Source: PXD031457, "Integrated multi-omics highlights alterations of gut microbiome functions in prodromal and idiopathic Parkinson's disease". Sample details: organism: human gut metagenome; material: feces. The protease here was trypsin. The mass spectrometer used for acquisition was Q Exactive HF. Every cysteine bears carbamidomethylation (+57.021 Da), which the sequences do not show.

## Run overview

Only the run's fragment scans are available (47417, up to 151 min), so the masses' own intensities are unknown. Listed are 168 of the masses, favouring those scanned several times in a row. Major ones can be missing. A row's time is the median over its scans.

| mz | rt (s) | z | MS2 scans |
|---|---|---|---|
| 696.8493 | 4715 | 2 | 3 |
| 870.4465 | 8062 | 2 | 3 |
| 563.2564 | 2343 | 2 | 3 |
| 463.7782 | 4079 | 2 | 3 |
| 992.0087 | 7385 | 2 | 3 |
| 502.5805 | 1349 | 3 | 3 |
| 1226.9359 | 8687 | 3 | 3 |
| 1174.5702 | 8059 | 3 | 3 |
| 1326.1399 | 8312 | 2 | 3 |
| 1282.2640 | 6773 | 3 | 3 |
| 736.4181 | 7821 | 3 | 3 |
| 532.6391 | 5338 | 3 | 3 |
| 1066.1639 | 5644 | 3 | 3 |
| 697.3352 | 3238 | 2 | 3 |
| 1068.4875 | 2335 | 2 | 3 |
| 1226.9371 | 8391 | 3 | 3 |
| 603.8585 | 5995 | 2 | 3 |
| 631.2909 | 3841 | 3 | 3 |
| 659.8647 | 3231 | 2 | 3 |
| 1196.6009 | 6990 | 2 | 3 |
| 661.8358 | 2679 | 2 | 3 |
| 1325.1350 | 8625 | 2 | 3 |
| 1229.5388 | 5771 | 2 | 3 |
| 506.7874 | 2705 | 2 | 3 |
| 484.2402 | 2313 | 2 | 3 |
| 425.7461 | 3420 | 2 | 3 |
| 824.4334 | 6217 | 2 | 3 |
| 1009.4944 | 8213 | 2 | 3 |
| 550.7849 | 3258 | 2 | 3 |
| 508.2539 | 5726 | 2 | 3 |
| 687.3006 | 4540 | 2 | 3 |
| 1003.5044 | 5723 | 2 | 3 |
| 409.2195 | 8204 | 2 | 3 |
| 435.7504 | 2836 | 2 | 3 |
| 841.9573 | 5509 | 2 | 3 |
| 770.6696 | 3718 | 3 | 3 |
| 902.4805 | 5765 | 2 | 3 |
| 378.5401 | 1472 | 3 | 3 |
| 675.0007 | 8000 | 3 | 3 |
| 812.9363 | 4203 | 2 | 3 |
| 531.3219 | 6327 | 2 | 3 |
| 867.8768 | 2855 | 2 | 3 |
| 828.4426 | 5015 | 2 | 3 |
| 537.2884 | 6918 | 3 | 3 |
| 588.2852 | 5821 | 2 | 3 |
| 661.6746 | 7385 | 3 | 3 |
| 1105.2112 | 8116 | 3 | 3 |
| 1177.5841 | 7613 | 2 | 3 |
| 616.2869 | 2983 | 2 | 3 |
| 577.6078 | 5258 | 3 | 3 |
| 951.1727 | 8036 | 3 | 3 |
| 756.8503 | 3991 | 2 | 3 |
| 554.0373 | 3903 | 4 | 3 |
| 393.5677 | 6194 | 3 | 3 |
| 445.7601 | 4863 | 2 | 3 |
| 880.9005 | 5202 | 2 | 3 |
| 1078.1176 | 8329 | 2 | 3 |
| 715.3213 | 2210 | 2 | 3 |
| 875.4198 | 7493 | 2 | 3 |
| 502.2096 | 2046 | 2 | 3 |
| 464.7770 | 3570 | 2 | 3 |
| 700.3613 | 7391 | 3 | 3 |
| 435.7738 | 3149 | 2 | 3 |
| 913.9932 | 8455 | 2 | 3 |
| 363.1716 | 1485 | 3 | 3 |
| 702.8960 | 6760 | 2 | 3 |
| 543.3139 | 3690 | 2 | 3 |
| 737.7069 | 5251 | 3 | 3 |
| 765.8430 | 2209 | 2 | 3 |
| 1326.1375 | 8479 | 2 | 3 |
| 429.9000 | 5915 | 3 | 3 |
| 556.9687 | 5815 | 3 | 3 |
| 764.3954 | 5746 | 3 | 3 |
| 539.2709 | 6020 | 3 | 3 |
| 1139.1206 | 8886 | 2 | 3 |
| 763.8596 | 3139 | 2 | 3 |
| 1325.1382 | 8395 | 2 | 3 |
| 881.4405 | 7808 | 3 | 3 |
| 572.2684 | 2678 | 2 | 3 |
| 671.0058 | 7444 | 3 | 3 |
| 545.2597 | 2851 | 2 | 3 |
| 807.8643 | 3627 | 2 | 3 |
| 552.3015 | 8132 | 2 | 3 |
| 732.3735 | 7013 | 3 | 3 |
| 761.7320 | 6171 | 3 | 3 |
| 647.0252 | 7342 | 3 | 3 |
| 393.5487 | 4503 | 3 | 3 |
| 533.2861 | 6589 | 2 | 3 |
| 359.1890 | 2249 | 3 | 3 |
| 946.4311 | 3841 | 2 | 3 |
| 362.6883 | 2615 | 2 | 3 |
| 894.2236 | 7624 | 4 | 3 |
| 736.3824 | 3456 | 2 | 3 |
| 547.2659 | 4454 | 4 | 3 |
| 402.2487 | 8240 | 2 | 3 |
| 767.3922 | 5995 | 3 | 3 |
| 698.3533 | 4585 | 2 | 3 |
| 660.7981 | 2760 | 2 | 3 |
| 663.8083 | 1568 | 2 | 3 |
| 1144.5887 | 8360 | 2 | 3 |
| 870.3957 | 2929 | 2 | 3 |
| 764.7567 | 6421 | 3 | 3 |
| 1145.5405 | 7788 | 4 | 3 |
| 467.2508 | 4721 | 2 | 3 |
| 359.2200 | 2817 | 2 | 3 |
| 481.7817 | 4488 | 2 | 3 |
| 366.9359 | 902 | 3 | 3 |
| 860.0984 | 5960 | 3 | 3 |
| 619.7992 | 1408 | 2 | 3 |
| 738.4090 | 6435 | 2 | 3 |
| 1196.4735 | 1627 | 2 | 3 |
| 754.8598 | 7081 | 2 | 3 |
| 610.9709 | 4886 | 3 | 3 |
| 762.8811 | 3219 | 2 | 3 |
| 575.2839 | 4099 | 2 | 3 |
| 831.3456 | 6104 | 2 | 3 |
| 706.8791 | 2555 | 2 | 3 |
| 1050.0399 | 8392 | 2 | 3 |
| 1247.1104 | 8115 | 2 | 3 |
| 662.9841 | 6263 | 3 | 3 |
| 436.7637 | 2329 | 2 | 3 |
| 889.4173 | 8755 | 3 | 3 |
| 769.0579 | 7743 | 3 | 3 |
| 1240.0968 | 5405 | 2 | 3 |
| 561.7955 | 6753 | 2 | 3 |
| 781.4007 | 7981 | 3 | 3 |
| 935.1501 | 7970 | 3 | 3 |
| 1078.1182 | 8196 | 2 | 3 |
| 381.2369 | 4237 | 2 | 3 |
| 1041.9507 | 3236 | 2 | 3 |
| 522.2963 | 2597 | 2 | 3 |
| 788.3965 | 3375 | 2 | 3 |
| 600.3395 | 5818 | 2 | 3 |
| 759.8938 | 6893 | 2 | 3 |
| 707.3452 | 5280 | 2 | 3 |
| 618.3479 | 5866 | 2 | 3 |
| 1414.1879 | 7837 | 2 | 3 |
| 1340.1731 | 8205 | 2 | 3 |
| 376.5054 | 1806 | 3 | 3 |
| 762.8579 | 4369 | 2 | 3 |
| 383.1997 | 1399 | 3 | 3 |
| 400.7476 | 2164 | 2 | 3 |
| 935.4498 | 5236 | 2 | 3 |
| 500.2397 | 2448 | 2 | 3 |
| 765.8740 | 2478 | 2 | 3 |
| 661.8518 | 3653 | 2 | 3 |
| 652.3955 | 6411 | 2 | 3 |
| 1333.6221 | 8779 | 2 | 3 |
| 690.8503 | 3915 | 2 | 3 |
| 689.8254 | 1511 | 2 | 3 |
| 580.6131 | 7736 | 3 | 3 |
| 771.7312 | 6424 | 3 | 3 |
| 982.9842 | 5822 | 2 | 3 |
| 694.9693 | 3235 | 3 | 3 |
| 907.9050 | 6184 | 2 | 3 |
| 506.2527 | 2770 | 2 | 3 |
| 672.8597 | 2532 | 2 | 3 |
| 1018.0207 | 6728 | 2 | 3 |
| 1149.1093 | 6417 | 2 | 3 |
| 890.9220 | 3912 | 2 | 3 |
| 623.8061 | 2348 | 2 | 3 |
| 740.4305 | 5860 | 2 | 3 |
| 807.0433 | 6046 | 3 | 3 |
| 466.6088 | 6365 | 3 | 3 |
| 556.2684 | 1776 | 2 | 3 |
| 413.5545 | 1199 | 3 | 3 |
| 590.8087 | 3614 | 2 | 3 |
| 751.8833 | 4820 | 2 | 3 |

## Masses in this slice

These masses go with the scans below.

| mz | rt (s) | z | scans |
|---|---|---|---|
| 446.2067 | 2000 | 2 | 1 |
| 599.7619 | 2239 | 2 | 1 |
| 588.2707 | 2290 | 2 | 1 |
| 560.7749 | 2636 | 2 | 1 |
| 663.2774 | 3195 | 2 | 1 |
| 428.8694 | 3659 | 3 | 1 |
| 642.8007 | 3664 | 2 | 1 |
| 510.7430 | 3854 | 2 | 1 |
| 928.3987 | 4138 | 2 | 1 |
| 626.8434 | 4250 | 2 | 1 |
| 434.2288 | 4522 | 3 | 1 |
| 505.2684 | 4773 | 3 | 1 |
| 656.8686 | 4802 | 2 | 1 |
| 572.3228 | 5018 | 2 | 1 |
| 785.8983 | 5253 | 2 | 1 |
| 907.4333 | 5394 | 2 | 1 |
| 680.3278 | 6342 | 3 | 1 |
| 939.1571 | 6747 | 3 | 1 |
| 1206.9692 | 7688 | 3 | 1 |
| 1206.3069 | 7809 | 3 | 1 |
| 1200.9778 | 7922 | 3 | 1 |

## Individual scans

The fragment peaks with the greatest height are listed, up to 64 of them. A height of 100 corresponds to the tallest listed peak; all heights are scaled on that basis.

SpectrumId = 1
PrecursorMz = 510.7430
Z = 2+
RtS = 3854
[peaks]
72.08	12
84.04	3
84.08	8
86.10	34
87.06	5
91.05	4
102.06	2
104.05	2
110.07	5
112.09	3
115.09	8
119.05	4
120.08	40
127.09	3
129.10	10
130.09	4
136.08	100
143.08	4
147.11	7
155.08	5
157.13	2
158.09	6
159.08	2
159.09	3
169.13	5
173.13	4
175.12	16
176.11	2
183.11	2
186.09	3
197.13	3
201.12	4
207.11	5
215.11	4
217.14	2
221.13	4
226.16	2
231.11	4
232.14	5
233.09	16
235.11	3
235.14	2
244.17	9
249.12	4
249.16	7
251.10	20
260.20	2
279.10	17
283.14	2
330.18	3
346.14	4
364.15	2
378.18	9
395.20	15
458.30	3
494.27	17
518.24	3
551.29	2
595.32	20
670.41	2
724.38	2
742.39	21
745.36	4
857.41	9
Call: YDFTVYGR
ID confidence: very high
Fragment annotation: 72.08 immonium V; 112.09 immonium R-NH3; 120.08 immonium F; 136.08 immonium Y; 158.09 y1-NH3; 173.13 int TV-CO; 175.12 y1; 183.11 int TV-H2O; 201.12 int TV; 215.11 y2-NH3; 221.13 int FT-CO; 231.11 int FT-H2O; 232.14 y2; 249.12 int FT; 251.10 a2; 279.10 b2; 378.18 y3-NH3; 395.20 y3; 494.27 y4; 595.32 y5; 724.38 y6-H2O; 742.39 y6; 857.41 y7

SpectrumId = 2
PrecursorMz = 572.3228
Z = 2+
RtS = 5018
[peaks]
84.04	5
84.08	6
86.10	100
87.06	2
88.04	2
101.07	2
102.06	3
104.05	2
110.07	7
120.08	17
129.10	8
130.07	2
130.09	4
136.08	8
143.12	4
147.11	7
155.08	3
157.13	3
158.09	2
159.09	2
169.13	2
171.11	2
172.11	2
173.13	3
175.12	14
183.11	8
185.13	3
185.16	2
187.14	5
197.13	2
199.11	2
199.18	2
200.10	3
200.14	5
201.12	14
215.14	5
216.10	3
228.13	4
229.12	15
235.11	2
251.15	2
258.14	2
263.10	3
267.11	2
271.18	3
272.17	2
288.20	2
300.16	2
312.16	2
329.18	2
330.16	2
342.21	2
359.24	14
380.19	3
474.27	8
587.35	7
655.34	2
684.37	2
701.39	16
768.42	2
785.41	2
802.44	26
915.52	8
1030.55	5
Call: LDITNLDAIR
ID confidence: low
Alternative assignments: LDITNIDAIR (low)
Fragment annotation, assuming the first: 86.10 immonium L/I; 87.06 immonium N; 88.04 immonium D; 157.13 int AI-CO; 158.09 y1-NH3; 175.12 y1; 185.13 int AI; 187.14 int IT-CO; 197.13 int IT-H2O; 200.14 int NL-CO; 201.12 a2; 215.14 int IT; 216.10 int TN; 228.13 int NL; 229.12 b2; 271.18 y2-NH3; 288.20 y2; 300.16 int LDA; 312.16 int DIT-H2O; 329.18 int ITN; 330.16 int DIT; 359.24 y3; 474.27 y4; 587.35 y5; 684.37 y6-NH3; 701.39 y6; 802.44 y7; 915.52 y8; 1030.55 y9

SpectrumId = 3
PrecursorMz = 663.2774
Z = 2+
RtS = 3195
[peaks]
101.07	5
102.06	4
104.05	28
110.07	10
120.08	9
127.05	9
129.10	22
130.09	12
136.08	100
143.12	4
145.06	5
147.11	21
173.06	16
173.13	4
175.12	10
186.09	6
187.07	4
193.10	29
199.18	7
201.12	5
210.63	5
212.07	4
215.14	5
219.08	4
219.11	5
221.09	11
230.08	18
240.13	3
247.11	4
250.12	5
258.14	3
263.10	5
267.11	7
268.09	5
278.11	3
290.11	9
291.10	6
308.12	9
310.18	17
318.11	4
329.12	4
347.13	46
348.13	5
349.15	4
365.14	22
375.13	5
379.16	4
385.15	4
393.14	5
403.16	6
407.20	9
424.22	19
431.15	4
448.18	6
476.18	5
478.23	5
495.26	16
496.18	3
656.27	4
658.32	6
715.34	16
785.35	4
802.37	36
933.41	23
Call: GDGYMSGYANYK
ID confidence: very high
Fragment annotation: 104.05 immonium M; 129.10 y1-H2O; 130.09 y1-NH3; 136.08 immonium Y; 145.06 a2; 147.11 y1; 173.06 b2; 186.09 int AN; 193.10 int GY-CO; 212.07 b3-H2O; 219.08 int MS; 221.09 int GY; 230.08 b3; 250.12 int NY-CO; 278.11 int NY; 290.11 int SGY-H2O; 308.12 int SGY; 310.18 y2; 365.14 a4; 375.13 b4-H2O; 379.16 int SGYA; 393.14 b4; 407.20 y3-NH3; 424.22 y3; 478.23 y4-NH3; 495.26 y4; 658.32 y5; 715.34 y6; 785.35 y7-NH3; 802.37 y7; 933.41 y8

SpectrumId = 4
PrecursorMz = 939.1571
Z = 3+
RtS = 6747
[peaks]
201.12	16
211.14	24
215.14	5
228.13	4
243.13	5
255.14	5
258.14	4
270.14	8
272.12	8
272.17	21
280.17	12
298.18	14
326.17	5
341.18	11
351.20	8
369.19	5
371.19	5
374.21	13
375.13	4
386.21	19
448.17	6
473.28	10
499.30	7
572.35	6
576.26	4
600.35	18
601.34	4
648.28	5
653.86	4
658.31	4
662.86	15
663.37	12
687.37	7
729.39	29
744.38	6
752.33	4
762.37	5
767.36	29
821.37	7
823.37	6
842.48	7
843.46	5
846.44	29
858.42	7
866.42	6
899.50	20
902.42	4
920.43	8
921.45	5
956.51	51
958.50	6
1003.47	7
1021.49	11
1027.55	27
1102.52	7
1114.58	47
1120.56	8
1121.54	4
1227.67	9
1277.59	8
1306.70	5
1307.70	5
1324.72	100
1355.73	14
Call: SISASSDPLYVVDGVPLSAGGIETINPR isolated at M+1
ID confidence: very high
Fragment annotation: 201.12 b2; 211.14 int PL; 215.14 int TI; 228.13 int IN; 243.13 int IE; 255.14 y2-NH3; 270.14 b3-H2O; 272.12 int VDG; 272.17 y2; 280.17 int PLS-H2O; 298.18 int PLS; 326.17 int DPL; 341.18 b4-H2O; 369.19 y3-NH3; 371.19 int VVDG; 374.21 int PLY; 386.21 y3; 473.28 int PLYV; 499.30 y4; 572.35 int PLYVV; 600.35 y5; 648.28 b7; 653.86 y13-H2O++; 662.86 y13++; 687.37 int PLYVVD; 729.39 y6; 842.48 y7; 858.42 b9; 899.50 y8; 956.51 y9; 1003.47 b10-H2O; 1021.49 b10; 1027.55 y10; 1114.58 y11; 1120.56 b11; 1227.67 y12; 1306.70 y13-H2O; 1307.70 y13-H2O iso1; 1324.72 y13

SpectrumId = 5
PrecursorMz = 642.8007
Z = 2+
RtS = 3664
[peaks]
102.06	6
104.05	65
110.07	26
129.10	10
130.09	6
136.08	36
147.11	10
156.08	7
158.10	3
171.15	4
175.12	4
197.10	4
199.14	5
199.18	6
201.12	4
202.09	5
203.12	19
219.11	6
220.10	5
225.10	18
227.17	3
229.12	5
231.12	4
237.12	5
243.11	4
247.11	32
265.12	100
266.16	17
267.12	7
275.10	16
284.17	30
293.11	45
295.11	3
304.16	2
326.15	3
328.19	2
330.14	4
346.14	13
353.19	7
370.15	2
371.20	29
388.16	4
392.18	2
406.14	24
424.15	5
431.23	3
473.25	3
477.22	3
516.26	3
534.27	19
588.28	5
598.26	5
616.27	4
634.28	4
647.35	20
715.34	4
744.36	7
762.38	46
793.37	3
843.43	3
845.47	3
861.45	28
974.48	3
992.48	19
Call: EYMVDLYSHK
ID confidence: very high
Fragment annotation: 102.06 a1; 104.05 immonium M; 110.07 immonium H; 129.10 y1-H2O; 130.09 y1-NH3; 136.08 immonium Y; 147.11 y1; 197.10 int SH-CO; 201.12 int DL-CO; 203.12 int MV-CO; 225.10 int SH; 229.12 int DL; 231.12 int MV; 265.12 a2; 266.16 y2-H2O; 267.12 int YM-CO; 275.10 b2-H2O; 284.17 y2; 293.11 b2; 295.11 int YM; 328.19 int VDL; 346.14 int MVD; 353.19 y3-H2O; 370.15 int YSH-H2O; 371.20 y3; 388.16 int YSH; 392.18 int DLY; 406.14 b3-H2O; 424.15 b3; 431.23 y7++; 516.26 y4-H2O; 534.27 y4; 647.35 y5; 744.36 y6-H2O; 762.38 y6; 843.43 y7-H2O; 861.45 y7; 974.48 y8-H2O; 992.48 y8

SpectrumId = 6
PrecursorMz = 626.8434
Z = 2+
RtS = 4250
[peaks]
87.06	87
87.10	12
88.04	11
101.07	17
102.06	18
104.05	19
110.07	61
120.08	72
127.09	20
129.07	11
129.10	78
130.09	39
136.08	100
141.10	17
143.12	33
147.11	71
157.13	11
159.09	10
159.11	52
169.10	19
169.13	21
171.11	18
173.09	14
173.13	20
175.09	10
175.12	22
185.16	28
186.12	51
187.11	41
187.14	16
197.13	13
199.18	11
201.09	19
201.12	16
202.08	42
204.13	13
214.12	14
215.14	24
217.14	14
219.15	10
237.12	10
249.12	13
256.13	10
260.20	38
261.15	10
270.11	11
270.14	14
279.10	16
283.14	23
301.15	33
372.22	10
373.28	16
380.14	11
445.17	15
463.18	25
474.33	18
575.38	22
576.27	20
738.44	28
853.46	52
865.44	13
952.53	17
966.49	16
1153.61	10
Call: VSNVDYTTILK
ID confidence: very high
Fragment annotation: 87.06 immonium N; 88.04 immonium D; 129.10 y1-H2O; 130.09 y1-NH3; 136.08 immonium Y; 147.11 y1; 159.11 a2; 169.10 b2-H2O; 187.11 b2; 260.20 y2; 283.14 b3-H2O; 301.15 b3; 373.28 y3; 380.14 int DYT; 474.33 y4; 575.38 y5; 738.44 y6; 853.46 y7; 952.53 y8; 1153.61 y10

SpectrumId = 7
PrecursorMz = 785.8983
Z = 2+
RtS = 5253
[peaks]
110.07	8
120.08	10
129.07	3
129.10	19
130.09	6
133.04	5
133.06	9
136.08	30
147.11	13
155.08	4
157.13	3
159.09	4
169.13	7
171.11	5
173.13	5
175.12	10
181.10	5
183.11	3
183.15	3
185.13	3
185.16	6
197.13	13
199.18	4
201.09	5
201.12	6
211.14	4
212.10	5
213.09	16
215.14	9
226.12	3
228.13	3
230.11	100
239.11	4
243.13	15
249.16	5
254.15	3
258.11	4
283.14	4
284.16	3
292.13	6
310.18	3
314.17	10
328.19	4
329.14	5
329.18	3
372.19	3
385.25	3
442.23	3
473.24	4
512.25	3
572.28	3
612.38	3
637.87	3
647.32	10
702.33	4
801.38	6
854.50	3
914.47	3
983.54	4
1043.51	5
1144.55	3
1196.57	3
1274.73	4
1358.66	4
Call: AASAACLGVLAEQVPN
ID confidence: high
Fragment annotation: 133.04 immonium C(cam); 133.06 y1; 212.10 b3-H2O; 213.09 y2-NH3; 230.11 b3; 283.14 b4-H2O; 314.17 int LAE; 329.14 int AEQ; 329.18 y3; 372.19 b5; 442.23 int LAEQ; 702.33 b8; 801.38 b9; 914.47 b10

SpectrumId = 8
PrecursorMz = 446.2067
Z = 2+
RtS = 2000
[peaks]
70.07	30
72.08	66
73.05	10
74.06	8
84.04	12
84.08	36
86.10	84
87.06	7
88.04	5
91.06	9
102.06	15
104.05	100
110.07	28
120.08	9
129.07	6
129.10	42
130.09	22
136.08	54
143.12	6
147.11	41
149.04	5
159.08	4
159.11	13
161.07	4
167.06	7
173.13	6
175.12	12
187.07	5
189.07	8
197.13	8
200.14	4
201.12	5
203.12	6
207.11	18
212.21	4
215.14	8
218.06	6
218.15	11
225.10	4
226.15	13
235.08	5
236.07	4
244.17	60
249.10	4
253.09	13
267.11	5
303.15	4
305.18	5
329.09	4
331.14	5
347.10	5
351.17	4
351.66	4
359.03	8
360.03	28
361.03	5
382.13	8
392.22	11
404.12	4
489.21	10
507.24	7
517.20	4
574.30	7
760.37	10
Call: MGECGIPK
ID confidence: low
Alternative assignments: MGECGLPK (low)
Fragment annotation, assuming the first: 70.07 immonium P; 84.04 immonium E-H2O; 84.08 immonium K-NH3; 86.10 immonium L/I; 102.06 immonium E; 104.05 immonium M; 129.10 y1-H2O; 130.09 y1-NH3; 147.11 y1; 161.07 a2; 189.07 b2; 226.15 y2-H2O; 244.17 y2; 329.09 int GEC-H2O; 331.14 int CGI; 347.10 int GEC; 404.12 int GECG; 574.30 y5; 760.37 y7

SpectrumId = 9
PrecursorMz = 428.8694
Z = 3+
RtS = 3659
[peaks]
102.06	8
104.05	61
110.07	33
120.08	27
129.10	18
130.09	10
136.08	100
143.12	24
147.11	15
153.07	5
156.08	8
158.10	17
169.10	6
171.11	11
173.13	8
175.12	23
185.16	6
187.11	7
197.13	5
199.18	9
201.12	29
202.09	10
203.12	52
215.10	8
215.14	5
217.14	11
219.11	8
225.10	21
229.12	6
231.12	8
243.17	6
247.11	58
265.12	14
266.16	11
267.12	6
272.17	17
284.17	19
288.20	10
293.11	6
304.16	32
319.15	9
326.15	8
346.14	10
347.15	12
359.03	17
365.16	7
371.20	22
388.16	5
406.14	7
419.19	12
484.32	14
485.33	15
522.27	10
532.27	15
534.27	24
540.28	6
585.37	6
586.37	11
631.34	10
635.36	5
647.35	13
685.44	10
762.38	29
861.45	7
Same neutral mass as scan 5, in a different charge state and at about the same time. The peaks in common include that scan's b2, y1, y2, y3, y4, y5, y6 and y7.
Call: EYMVDLYSHK
ID confidence: very high
Fragment annotation: 102.06 a1; 104.05 immonium M; 110.07 immonium H; 129.10 y1-H2O; 130.09 y1-NH3; 136.08 immonium Y; 147.11 y1; 265.12 a2; 266.16 y2-H2O; 284.17 y2; 293.11 b2; 346.14 int MVD; 371.20 y3; 388.16 int YSH; 534.27 y4; 647.35 y5; 762.38 y6; 861.45 y7

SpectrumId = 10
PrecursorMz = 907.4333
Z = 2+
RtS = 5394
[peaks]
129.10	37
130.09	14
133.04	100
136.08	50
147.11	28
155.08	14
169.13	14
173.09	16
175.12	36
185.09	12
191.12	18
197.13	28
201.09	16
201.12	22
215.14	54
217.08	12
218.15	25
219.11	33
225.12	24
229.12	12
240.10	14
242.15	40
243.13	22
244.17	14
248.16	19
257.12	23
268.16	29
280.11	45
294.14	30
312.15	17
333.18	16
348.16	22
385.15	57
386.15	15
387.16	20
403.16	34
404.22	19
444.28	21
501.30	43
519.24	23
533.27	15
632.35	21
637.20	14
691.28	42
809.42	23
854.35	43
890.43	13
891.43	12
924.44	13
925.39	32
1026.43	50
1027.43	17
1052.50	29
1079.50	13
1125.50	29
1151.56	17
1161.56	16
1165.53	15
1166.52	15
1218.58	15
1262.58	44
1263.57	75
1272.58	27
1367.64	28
Call: FAEVSEVQDYITQER
ID confidence: very high
Fragment annotation: 136.08 immonium Y; 175.12 y1; 191.12 a2; 219.11 b2; 348.16 b3; 533.27 y4; 809.42 y6; 890.43 b8; 924.44 y7; 1052.50 y8; 1151.56 y9; 1262.58 y10-H2O; 1263.57 b11-H2O; 1367.64 y11

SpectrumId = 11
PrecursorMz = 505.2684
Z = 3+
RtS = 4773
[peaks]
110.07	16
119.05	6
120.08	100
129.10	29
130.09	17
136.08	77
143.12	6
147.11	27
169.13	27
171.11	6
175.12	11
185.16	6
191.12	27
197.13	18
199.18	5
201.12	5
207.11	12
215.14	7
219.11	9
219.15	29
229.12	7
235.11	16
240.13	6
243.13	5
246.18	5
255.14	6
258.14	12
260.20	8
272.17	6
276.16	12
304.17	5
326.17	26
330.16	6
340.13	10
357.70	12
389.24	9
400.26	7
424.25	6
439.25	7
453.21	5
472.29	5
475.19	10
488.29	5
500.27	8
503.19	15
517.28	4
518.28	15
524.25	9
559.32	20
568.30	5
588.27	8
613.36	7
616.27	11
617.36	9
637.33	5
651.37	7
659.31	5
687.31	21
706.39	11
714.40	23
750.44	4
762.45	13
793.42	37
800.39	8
Call: YSDHIALPVEIEK
ID confidence: very high
Fragment annotation: 110.07 immonium H; 129.10 y1-H2O; 130.09 y1-NH3; 136.08 immonium Y; 147.11 y1; 258.14 y2-H2O; 276.16 y2; 326.17 int PVE; 340.13 int SDH; 357.70 y6++; 389.24 y3; 439.25 int LPVE; 453.21 int SDHI; 475.19 a4; 500.27 y4-H2O; 503.19 b4; 518.28 y4; 568.30 int PVEIE; 588.27 a5; 616.27 b5; 687.31 b6; 714.40 y6; 800.39 b7

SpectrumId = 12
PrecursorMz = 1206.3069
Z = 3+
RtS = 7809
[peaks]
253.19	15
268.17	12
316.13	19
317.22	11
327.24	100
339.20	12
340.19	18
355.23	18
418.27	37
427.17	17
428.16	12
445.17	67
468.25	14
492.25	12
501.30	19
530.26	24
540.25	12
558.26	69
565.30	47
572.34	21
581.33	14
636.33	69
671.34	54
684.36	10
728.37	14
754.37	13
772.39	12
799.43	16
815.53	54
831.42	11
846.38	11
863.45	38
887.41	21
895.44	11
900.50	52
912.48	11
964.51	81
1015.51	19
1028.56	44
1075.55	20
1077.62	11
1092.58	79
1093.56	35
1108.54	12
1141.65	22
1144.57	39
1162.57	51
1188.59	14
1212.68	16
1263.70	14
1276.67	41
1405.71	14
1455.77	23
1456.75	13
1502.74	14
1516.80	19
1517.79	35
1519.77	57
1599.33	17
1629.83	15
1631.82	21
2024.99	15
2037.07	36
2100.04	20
Call: AIGLPMSELITDKFPLEQINEALQTNLAM(+15.99)TGLK isolated at M+1
ID confidence: high
Fragment annotation: 316.13 int PMS; 317.22 y3; 327.24 a4; 340.19 int PLE; 355.23 b4; 418.27 y4; 445.17 int PMSE; 468.25 int PLEQ; 501.30 y5-CH4SO; 558.26 int PMSEL; 565.30 y5; 572.34 y6-CH4SO; 581.33 int PLEQI; 636.33 y6; 671.34 int PMSELI; 863.45 y8; 912.48 b9; 964.51 y9; 1028.56 y10-CH4SO; 1075.55 y10-NH3; 1092.58 y10; 1141.65 y11-CH4SO; 1276.67 y12; 1405.71 y13; 1455.77 y14-CH4SO; 1502.74 y14-NH3; 1516.80 b14; 1517.79 b28-NH3++; 1519.77 y14

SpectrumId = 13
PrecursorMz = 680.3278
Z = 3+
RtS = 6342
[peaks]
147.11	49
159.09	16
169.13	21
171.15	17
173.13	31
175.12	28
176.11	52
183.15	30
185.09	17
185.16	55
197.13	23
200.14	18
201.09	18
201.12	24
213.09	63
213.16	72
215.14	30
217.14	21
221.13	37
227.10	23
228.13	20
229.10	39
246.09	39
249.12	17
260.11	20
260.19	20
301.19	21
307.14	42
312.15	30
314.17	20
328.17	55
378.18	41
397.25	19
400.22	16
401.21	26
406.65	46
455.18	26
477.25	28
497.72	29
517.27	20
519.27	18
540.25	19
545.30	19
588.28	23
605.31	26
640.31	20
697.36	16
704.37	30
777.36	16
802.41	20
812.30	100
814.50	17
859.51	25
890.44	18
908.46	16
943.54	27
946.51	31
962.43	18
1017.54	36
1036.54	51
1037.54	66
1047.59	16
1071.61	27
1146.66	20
Call: VCEGHDNPIAELVQVACK
ID confidence: very high
Fragment annotation: 147.11 y1; 260.11 b2; 307.14 y2; 314.17 int IAE; 378.18 y3; 406.65 b7++; 455.18 b8++; 477.25 y4; 588.28 y5-NH3; 605.31 y5; 704.37 y6; 812.30 b7; 890.44 y16++; 1017.54 y9

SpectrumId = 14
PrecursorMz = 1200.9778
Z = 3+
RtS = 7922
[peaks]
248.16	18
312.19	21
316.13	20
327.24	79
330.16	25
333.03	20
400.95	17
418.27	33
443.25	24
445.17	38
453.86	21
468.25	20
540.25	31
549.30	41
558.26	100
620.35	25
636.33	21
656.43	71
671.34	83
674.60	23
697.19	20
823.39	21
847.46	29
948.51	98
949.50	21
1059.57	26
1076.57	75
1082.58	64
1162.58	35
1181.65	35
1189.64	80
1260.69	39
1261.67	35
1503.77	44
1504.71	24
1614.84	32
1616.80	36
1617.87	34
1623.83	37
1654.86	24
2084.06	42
Call: AIGLPMSELITDKFPLEQINEALQTNLAMTGLK isolated at M+1
ID confidence: high
Fragment annotation: 316.13 int PMS; 330.16 int SEL; 418.27 y4; 445.17 int PMSE; 549.30 y5; 620.35 y6; 847.46 y8; 948.51 y9; 1076.57 y10; 1189.64 y11; 1260.69 y12; 1503.77 y14; 1614.84 y29-NH3++; 2084.06 y19

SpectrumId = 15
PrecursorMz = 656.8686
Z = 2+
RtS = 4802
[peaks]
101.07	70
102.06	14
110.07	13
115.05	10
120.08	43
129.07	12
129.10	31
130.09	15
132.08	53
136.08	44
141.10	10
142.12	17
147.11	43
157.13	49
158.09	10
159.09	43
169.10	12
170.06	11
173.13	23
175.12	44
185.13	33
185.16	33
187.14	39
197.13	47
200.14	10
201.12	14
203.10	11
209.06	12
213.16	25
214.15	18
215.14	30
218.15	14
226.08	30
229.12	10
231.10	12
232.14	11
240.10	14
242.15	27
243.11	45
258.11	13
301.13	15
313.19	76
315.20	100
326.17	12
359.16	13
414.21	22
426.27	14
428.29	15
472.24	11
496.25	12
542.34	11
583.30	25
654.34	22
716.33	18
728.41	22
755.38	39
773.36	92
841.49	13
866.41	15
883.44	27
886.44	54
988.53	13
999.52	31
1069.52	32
Call: ITEQLWNIPAK
ID confidence: very high
Fragment annotation: 101.07 immonium Q; 102.06 immonium E; 129.10 y1-H2O; 130.09 y1-NH3; 147.11 y1; 159.09 immonium W; 187.14 a2; 197.13 b2-H2O; 200.14 y2-H2O; 201.12 y2-NH3; 215.14 b2; 218.15 y2; 315.20 y3; 326.17 b3-H2O; 359.16 int TEQ; 414.21 int LWN; 428.29 y4; 472.24 b4; 728.41 y6; 841.49 y7
Apparently also in the isolation window: NQWQTAGFFGR, charge 2, m/z 656.32; its peaks: 175.12 y1; 232.14 y2; 243.11 b2; 583.30 y5; 654.34 y6; 755.38 y7; 883.44 y8; 1069.52 y9

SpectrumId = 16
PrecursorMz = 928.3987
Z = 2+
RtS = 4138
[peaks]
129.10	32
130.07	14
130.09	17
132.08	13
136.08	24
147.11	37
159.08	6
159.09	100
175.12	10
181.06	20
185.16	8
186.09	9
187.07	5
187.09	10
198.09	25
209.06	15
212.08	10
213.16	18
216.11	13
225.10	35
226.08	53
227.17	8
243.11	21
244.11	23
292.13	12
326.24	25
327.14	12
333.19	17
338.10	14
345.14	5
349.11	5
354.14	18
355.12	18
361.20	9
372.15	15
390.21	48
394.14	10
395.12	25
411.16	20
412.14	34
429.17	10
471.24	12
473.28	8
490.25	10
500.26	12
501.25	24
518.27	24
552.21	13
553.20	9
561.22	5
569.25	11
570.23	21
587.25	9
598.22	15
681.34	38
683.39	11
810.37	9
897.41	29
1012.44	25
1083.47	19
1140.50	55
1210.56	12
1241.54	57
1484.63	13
Call: QNEGWTGADSEYQGWK
ID confidence: very high
Fragment annotation: 129.10 y1-H2O; 130.09 y1-NH3; 136.08 immonium Y; 147.11 y1; 159.08 int TG; 159.09 immonium W; 186.09 int QG; 187.07 int EG; 216.11 int GW-CO; 225.10 b2-H2O; 226.08 b2-NH3; 243.11 b2; 244.11 int GW; 292.13 int YQ; 333.19 y2; 354.14 b3-H2O; 355.12 b3-NH3; 372.15 b3; 390.21 y3; 411.16 b4-H2O; 412.14 b4-NH3; 429.17 b4; 500.26 y4-H2O; 501.25 y4-NH3; 518.27 y4; 598.22 b5-NH3; 810.37 y6; 897.41 y7; 1012.44 y8; 1083.47 y9; 1140.50 y10; 1241.54 y11; 1484.63 y13

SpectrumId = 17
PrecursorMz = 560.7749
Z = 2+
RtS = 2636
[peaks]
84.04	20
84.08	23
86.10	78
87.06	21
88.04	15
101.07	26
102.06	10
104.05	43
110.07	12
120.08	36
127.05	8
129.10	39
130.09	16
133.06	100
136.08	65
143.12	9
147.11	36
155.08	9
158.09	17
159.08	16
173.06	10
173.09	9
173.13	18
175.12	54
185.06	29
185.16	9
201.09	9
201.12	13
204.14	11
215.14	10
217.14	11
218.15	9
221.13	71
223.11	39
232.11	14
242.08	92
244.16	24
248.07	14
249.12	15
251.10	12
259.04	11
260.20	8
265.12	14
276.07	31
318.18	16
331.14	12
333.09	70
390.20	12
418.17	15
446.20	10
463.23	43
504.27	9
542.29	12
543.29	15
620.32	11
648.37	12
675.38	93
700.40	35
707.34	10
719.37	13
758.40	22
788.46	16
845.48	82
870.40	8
Call: DCGLLVNSSR
ID confidence: very high
Fragment annotation: 86.10 immonium L/I; 87.06 immonium N; 88.04 a1; 158.09 y1-NH3; 175.12 y1; 248.07 a2; 276.07 b2; 331.14 int CGL; 333.09 b3; 446.20 y4-NH3; 463.23 y4; 675.38 y6; 788.46 y7; 845.48 y8

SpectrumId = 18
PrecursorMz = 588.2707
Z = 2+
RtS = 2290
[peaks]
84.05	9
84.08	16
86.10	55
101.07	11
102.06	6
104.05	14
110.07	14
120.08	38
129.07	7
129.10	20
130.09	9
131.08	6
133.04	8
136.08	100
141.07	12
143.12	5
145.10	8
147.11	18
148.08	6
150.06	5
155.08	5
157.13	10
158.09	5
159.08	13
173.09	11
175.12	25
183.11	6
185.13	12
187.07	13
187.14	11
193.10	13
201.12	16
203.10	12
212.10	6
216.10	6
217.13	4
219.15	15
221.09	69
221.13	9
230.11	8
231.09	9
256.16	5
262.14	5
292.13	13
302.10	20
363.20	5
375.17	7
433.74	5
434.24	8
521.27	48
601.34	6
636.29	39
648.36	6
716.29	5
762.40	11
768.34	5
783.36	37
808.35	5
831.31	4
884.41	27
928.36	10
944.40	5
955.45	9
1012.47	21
Call: YGATFDSASTR
ID confidence: very high
Fragment annotation: 101.07 int GA-CO; 120.08 immonium F; 129.07 int GA; 131.08 int SA-CO; 136.08 immonium Y; 141.07 int SA-H2O; 145.10 int AT-CO; 155.08 int AT-H2O; 158.09 y1-NH3; 159.08 int SA; 173.09 int AT; 175.12 y1; 193.10 a2; 212.10 int GAT-H2O; 221.09 b2; 230.11 int GAT; 292.13 b3; 363.20 y3; 375.17 b4-H2O; 434.24 y4; 521.27 y5; 636.29 y6; 783.36 y7; 884.41 y8; 955.45 y9; 1012.47 y10

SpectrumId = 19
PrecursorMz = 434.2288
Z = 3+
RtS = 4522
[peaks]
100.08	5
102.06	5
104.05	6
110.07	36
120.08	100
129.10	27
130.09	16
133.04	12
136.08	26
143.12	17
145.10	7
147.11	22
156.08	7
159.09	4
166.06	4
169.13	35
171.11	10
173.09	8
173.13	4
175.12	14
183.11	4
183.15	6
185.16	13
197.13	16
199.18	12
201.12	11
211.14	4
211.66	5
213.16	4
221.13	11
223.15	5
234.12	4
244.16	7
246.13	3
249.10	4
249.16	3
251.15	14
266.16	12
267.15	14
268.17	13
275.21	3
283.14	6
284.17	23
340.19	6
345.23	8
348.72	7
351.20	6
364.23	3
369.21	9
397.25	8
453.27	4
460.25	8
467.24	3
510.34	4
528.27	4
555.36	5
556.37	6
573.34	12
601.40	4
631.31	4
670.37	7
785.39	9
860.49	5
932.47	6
Call: PVATFDCLLHK
ID confidence: very high
Fragment annotation: 110.07 immonium H; 120.08 immonium F; 129.10 y1-H2O; 130.09 y1-NH3; 133.04 immonium C(cam); 143.12 int VA-CO; 145.10 int AT-CO; 147.11 y1; 169.13 a2; 171.11 int VA; 173.09 int AT; 197.13 b2; 223.15 int LH-CO; 251.15 int LH; 266.16 y2-H2O; 267.15 y2-NH3; 268.17 b3; 284.17 y2; 351.20 b4-H2O; 364.23 int LLH; 369.21 b4; 397.25 y3; 510.34 y4; 631.31 b6; 670.37 y5; 785.39 y6; 932.47 y7

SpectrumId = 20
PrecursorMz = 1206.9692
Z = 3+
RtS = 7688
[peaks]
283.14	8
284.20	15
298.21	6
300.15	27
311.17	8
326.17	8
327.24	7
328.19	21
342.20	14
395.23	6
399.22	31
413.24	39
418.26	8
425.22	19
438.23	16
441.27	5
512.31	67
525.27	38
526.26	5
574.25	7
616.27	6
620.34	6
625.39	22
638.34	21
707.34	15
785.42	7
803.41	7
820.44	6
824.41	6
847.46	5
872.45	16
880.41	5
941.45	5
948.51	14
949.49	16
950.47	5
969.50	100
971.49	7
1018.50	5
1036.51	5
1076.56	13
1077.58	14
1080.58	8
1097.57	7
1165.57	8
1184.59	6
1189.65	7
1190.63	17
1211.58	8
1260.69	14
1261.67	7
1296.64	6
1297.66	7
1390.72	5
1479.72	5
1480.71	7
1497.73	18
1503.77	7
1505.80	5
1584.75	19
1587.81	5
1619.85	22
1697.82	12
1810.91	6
Call: AIGLPM(+15.99)SELITDKFPLEQ(+0.98)INEALQTNLAMTGLK isolated at M+2
ID confidence: moderate
Alternative assignments: AIGLPM(+15.99)SELITDKFPLEQIN(+0.98)EALQTNLAMTGLK isolated at M+2 (very low); AIGLPM(+15.99)SELITDKFPLEQINEALQTNLAMTGLK isolated at M+3 (very low)
Fragment annotation, assuming the first: 418.26 y4; 620.34 y6; 847.46 y8; 948.51 y9; 1076.56 y10; 1189.65 y11; 1260.69 y12; 1503.77 y14

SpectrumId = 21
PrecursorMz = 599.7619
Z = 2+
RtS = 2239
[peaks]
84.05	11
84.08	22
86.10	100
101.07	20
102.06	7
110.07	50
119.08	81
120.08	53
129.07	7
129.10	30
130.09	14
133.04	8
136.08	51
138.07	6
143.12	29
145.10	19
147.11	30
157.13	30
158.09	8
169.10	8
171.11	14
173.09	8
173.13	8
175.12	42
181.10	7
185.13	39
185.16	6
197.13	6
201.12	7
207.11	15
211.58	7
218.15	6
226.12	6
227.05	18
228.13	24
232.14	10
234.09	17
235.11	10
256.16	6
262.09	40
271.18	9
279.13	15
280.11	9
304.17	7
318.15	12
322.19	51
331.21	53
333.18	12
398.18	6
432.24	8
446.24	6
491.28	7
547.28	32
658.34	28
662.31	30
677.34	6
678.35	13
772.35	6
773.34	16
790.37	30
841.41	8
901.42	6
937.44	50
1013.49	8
Call: TCFQDTDVGR
ID confidence: very high
Fragment annotation: 84.05 immonium Q-NH3; 101.07 immonium Q; 120.08 immonium F; 133.04 immonium C(cam); 158.09 y1-NH3; 175.12 y1; 232.14 y2; 234.09 a2; 262.09 b2; 331.21 y3; 446.24 y4; 547.28 y5; 662.31 y6; 772.35 y7-H2O; 773.34 y7-NH3; 790.37 y7; 937.44 y8

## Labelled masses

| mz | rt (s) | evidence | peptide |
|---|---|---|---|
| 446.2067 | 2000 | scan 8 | MGECGIPK (I or L uncertain) |
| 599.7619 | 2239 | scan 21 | TCFQDTDVGR |
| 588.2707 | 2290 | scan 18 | YGATFDSASTR |
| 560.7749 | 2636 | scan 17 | DCGLLVNSSR |
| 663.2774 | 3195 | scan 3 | GDGYMSGYANYK |
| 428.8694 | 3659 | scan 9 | EYMVDLYSHK |
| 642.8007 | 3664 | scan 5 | EYMVDLYSHK |
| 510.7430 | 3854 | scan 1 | YDFTVYGR |
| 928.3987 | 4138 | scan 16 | QNEGWTGADSEYQGWK |
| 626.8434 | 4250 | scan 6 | VSNVDYTTILK |
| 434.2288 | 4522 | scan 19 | PVATFDCLLHK |
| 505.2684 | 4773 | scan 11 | YSDHIALPVEIEK |
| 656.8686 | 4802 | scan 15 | ITEQLWNIPAK |
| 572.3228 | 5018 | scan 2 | LDITNLDAIR (I or L uncertain) |
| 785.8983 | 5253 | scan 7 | AASAACLGVLAEQVPN |
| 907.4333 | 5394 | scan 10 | FAEVSEVQDYITQER |
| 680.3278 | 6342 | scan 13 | VCEGHDNPIAELVQVACK |
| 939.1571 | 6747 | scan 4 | SISASSDPLYVVDGVPLSAGGIETINPR isolated at M+1 |
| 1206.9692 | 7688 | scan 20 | AIGLPM(+15.99)SELITDKFPLEQ(+0.98)INEALQTNLAMTGLK isolated at M+2 (uncertain) |
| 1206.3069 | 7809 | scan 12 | AIGLPMSELITDKFPLEQINEALQTNLAM(+15.99)TGLK isolated at M+1 |
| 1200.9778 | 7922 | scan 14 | AIGLPMSELITDKFPLEQINEALQTNLAMTGLK isolated at M+1 |